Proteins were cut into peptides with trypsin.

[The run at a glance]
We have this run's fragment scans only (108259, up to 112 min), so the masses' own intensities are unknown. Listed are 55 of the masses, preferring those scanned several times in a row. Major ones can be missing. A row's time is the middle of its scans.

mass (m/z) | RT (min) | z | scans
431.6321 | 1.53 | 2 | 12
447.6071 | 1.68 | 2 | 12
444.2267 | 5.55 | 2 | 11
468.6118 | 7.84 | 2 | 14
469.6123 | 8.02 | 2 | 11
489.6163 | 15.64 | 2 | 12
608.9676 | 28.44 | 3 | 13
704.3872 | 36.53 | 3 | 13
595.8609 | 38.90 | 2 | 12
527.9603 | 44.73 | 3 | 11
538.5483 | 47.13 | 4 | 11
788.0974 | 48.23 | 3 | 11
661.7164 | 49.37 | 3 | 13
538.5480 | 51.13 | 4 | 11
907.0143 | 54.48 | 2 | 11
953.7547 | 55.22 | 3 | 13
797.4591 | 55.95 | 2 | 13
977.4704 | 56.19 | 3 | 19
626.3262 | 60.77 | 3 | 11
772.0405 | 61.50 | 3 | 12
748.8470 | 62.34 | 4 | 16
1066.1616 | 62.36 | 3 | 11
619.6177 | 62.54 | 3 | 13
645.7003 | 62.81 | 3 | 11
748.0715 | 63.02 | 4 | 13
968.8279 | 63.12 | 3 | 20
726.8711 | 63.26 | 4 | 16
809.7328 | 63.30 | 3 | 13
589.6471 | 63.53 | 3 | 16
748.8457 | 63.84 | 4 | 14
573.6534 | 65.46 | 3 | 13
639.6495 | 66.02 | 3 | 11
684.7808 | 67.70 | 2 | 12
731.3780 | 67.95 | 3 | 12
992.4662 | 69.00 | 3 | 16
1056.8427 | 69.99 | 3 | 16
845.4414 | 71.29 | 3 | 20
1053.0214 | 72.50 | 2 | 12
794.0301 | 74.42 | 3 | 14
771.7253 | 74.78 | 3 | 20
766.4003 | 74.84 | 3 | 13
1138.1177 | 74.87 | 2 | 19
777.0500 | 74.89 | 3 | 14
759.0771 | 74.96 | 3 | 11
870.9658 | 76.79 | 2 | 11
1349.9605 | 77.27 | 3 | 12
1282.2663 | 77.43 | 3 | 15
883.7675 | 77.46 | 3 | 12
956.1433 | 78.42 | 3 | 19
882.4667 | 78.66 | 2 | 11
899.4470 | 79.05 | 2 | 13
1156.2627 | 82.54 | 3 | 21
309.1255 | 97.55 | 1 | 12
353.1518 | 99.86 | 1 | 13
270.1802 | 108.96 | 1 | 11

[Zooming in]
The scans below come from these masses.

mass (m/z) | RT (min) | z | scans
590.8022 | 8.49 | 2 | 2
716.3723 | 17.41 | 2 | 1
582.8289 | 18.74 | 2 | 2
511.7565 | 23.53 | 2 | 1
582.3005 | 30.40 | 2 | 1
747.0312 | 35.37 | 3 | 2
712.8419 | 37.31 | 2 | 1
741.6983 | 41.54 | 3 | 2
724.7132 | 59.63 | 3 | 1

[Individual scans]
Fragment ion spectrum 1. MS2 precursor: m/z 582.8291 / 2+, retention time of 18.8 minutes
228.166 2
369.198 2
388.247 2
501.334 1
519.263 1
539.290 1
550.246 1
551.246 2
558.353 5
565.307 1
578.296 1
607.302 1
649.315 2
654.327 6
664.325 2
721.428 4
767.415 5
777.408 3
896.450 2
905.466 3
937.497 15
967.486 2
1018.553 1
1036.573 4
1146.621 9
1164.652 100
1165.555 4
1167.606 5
Rank 1: KVSEYGLQLK
Chance of being right: 99%
Peak labels:
228.166 → b2
388.247 → y3
501.334 → y4
558.353 → y5
607.302 → b5
664.325 → b6
721.428 → y6
777.408 → b7
905.466 → b8
937.497 → y8
1018.553 → b9
1036.573 → y9
1164.652 → p

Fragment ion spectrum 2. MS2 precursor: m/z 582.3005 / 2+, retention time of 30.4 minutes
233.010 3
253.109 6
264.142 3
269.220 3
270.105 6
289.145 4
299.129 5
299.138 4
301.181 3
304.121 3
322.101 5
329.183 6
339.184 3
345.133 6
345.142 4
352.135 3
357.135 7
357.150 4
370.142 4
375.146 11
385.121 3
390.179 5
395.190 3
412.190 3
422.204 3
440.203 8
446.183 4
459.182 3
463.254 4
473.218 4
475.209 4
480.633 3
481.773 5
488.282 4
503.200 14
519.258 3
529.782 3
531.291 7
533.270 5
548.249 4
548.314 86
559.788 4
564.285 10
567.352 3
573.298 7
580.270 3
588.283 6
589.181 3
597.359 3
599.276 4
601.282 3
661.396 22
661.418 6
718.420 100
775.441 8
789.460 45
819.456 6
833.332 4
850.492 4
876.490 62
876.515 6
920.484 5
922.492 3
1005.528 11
Rank 1: SAESAGLPLYR
Chance of being right: 99%
Peak labels:
270.105 → b3-H2O
357.135 → b4-H2O
375.146 → b4
446.183 → b5
475.209 → a6
503.200 → b6
529.782 → y10-H2O^2
531.291 → y4-NH3
548.314 → y4
573.298 → p-H2O^2
661.396 → y5
718.420 → y6
789.460 → y7
876.490 → y8
1005.528 → y9

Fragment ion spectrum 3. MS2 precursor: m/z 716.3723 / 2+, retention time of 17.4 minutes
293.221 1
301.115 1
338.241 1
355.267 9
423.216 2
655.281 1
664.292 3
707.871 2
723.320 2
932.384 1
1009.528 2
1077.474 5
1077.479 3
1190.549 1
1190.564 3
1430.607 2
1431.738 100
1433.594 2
Rank 1: KILPEQQGDFEK
Chance of being right: 90%
Peak labels:
338.241 → b3-NH3
355.267 → b3
423.216 → y3
707.871 → p-NH3^2
723.320 → y6
1009.528 → b9
1077.479 → y9
1190.564 → y10
1431.738 → p

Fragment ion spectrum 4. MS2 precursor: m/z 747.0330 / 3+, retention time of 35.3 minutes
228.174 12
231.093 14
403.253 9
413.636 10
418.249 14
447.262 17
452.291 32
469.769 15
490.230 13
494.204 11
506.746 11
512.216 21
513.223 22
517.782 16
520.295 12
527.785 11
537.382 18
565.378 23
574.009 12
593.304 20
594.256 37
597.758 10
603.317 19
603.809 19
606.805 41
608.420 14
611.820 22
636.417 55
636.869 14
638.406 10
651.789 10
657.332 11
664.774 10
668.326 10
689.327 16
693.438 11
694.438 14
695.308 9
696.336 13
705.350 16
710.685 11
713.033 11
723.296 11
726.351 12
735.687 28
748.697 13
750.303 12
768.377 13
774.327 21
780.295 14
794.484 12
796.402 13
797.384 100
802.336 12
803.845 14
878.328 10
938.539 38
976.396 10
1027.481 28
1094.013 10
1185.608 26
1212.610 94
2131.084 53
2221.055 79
Rank 1: RVPVIAGTGSNC[+57.0215]TETAIMM[+15.9949]SK
Chance of being right: 50%
Alternative assignments: RVPVIAGTGSNC[+57.0215]TETAIM[+15.9949]MSK, probability 50%
Same sequence; the site is what is uncertain.
Peak labels for the leading candidate:
452.291 → b4
469.769 → b10^2
494.204 → y4-H2O
512.216 → y4
517.782 → b11-H2O^2
537.382 → a5
565.378 → b5
594.256 → y10^2
606.805 → b12^2
608.420 → a6
636.417 → b6
657.332 → b13^2
693.438 → b7
696.336 → y6
723.296 → y13^2
794.484 → b8
797.384 → y7
802.336 → y15^2
938.539 → b10
1027.481 → y9
1212.610 → b12

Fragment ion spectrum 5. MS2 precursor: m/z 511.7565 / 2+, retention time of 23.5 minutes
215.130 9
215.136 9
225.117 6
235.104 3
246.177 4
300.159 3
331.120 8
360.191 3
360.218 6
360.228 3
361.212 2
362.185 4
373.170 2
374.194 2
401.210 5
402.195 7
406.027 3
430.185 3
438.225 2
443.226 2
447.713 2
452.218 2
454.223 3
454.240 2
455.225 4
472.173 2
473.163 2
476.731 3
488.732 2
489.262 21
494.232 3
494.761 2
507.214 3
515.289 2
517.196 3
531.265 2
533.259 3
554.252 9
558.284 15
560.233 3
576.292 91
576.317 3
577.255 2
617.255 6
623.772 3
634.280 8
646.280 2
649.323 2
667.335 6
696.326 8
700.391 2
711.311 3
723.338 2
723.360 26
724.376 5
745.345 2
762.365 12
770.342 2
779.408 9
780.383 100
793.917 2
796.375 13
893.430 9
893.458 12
Rank 1: ELGFSENVK
Chance of being right: 98%
Peak labels:
215.136 → a2
235.104 → internal FS
246.177 → y2
300.159 → b3
331.120 → internal SEN
360.228 → y3
362.185 → y6^2
438.225 → y8-H2O^2
489.262 → y4
558.284 → y5-H2O
576.292 → y5
723.360 → y6
762.365 → y7-H2O
780.383 → y7
893.458 → y8

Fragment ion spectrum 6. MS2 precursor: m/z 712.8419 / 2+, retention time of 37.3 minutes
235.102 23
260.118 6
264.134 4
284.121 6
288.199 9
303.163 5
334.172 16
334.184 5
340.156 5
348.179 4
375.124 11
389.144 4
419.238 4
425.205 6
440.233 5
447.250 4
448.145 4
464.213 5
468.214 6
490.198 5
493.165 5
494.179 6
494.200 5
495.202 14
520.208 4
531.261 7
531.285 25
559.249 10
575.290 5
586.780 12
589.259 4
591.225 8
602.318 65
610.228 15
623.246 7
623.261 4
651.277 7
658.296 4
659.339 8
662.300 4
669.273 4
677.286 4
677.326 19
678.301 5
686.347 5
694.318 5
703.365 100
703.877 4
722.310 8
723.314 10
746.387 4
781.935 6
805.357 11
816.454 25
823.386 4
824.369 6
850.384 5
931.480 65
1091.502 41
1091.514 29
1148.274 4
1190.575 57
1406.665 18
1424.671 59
Rank 1: AYVC[+57.0215]DLTADQIR
Chance of being right: 99%
Peak labels:
235.102 → b2
288.199 → y2
334.172 → b3
389.144 → internal C[+57.0215]DL
494.200 → b4
531.285 → y4
586.780 → y10-H2O^2
591.225 → b5-H2O
602.318 → y5
677.326 → y11^2
686.347 → y6-NH3
694.318 → a6
703.365 → y6
722.310 → b6
805.357 → b7-H2O
816.454 → y7
931.480 → y8
1091.514 → y9
1190.575 → y10
1424.671 → p

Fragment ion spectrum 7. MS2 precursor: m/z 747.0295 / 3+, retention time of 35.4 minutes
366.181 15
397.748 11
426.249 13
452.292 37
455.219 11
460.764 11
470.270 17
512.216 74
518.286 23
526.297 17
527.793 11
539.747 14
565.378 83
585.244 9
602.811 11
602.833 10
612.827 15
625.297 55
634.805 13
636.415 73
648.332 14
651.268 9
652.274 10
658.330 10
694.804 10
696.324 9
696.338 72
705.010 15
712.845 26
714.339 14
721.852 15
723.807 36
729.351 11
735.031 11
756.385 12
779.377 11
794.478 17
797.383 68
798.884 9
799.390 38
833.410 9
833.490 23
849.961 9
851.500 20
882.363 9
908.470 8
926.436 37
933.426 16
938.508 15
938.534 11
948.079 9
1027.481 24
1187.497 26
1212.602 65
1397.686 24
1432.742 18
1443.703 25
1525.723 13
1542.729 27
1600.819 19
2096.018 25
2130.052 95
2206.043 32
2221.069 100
Rank 1: RVPVIAGTGSNC[+57.0215]TETAIMM[+15.9949]SK
Chance of being right: 50%
Alternative assignments: RVPVIAGTGSNC[+57.0215]TETAIM[+15.9949]MSK, probability 50%
Same sequence; the site is what is uncertain.
Peak labels for the leading candidate:
397.748 → b8^2
426.249 → b9^2
452.292 → b4
460.764 → b10-H2O^2
512.216 → y4
518.286 → b11-NH3^2
565.378 → b5
585.244 → y10-H2O^2
625.297 → y5
636.415 → b6
648.332 → b13-H2O^2
651.268 → y11^2
694.804 → y12^2
696.338 → y6
712.845 → b14-H2O^2
721.852 → b14^2
779.377 → y7-H2O
794.478 → b8
797.383 → y7
798.884 → b16-H2O^2
799.390 → b16-NH3^2
833.490 → b9-H2O
851.500 → b9
926.436 → y8
938.534 → b10
1027.481 → y9
1187.497 → y10
1212.602 → b12
1525.723 → b15-H2O

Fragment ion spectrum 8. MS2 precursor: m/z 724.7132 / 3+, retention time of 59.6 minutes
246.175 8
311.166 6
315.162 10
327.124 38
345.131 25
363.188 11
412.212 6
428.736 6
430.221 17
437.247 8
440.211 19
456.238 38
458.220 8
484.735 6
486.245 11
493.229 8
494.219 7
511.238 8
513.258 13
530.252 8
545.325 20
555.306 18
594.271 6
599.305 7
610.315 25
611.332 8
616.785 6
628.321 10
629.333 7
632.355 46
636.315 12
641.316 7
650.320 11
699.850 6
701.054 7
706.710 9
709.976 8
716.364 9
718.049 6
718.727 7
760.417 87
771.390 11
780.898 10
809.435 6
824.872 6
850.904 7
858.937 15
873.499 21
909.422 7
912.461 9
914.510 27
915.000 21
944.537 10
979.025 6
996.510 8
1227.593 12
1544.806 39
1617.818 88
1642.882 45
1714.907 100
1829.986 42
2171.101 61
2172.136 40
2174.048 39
Rank 1: ESQLAVIKDDEALQSLDAVK
Chance of being right: 90%
Peak labels:
246.175 → y2
327.124 → b3-H2O
428.736 → y8-NH3^2
437.247 → y8^2
440.211 → b4-H2O
458.220 → b4
545.325 → y5
610.315 → b6-H2O
628.321 → b6
632.355 → y6
641.316 → b12-H2O^2
650.320 → b12^2
716.364 → y13^2
760.417 → y7
873.499 → y8
914.510 → y17^2
944.537 → y9
1544.806 → y14
1714.907 → y16

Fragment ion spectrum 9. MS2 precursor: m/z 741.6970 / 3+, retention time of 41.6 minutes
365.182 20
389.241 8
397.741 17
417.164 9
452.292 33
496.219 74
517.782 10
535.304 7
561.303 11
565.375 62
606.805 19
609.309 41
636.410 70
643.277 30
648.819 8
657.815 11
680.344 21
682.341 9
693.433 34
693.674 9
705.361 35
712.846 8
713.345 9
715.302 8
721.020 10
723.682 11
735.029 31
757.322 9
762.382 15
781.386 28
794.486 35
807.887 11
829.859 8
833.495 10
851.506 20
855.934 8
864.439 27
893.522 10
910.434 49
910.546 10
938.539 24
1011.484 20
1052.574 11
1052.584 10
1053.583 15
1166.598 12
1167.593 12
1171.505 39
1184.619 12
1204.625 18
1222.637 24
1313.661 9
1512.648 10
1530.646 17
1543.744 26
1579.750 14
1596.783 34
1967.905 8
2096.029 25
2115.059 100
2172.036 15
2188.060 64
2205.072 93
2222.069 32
Rank 1: RVPVIAGTGSNC[+57.0215]TETAIMMSK
Chance of being right: 99%
Peak labels:
365.182 → y3
389.241 → b8-NH3^2
397.741 → b8^2
452.292 → b4
496.219 → y4
517.782 → b11-H2O^2
565.375 → b5
606.805 → b12^2
609.309 → y5
636.410 → b6
643.277 → y11^2
648.819 → b13-NH3^2
680.344 → y6
693.433 → b7
712.846 → b14-H2O^2
713.345 → b14-NH3^2
715.302 → y13^2
757.322 → y14-NH3^2
781.386 → y7
794.486 → b8
807.887 → b16^2
829.859 → y16^2
833.495 → b9-H2O
851.506 → b9
855.934 → b17-NH3^2
864.439 → b17^2
910.434 → y8
938.539 → b10
1011.484 → y9
1052.584 → b11
1171.505 → y10
1313.661 → b13
1512.648 → y14-H2O
1530.646 → y14
1543.744 → b15
1596.783 → b16-H2O
1967.905 → y19

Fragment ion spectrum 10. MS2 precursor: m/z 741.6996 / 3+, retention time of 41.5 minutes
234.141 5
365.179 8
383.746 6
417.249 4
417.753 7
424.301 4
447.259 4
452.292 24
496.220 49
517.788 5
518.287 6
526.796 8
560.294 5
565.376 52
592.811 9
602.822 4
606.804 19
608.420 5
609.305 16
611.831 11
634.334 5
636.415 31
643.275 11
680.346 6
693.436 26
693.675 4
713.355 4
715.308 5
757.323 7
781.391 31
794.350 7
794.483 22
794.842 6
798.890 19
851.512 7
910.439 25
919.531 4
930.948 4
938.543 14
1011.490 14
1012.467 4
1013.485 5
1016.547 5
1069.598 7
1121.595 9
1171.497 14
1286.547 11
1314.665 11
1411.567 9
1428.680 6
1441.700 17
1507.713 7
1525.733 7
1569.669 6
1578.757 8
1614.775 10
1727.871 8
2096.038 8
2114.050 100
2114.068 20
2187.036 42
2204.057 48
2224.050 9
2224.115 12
Same precursor as scan 9 and at about the same time. Shared peaks include that scan's y5, y6, y7, y8, y9, y10, y11^2 and y13^2.
Rank 1: RVPVIAGTGSNC[+57.0215]TETAIMMSK
Chance of being right: 99%
Peak labels:
234.141 → y2
365.179 → y3
417.249 → b9-H2O^2
417.753 → b9-NH3^2
424.301 → a4
452.292 → b4
496.220 → y4
517.788 → b11-H2O^2
518.287 → b11-NH3^2
526.796 → b11^2
565.376 → b5
606.804 → b12^2
608.420 → a6
609.305 → y5
636.415 → b6
643.275 → y11^2
680.346 → y6
693.436 → b7
713.355 → b14-NH3^2
715.308 → y13^2
757.323 → y14-NH3^2
781.391 → y7
794.350 → y15^2
794.483 → b8
798.890 → b16-H2O^2
851.512 → b9
910.439 → y8
938.543 → b10
1011.490 → y9
1171.497 → y10
1411.567 → y13-H2O
1525.733 → b15-H2O
1569.669 → y15-H2O
1614.775 → b16
1727.871 → b17

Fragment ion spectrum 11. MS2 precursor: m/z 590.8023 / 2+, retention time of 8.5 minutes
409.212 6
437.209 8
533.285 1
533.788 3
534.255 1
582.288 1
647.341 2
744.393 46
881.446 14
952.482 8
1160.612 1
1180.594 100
Rank 1: DIAHPINSGTR
Chance of being right: 99%
Peak labels:
409.212 → a4
437.209 → b4
533.285 → y10^2
534.255 → y5
582.288 → p-NH3^2
647.341 → b6
744.393 → y7
881.446 → y8
952.482 → y9
1180.594 → p

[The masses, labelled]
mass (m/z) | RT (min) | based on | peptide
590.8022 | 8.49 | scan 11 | DIAHPINSGTR
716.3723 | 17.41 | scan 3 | KILPEQQGDFEK
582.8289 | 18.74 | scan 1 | KVSEYGLQLK
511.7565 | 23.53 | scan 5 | ELGFSENVK
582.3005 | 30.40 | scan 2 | SAESAGLPLYR
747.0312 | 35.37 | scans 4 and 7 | RVPVIAGTGSNC[+57.0215]TETAIMM[+15.9949]SK (site uncertain)
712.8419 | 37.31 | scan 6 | AYVC[+57.0215]DLTADQIR
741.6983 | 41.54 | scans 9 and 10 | RVPVIAGTGSNC[+57.0215]TETAIMMSK
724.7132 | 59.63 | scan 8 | ESQLAVIKDDEALQSLDAVK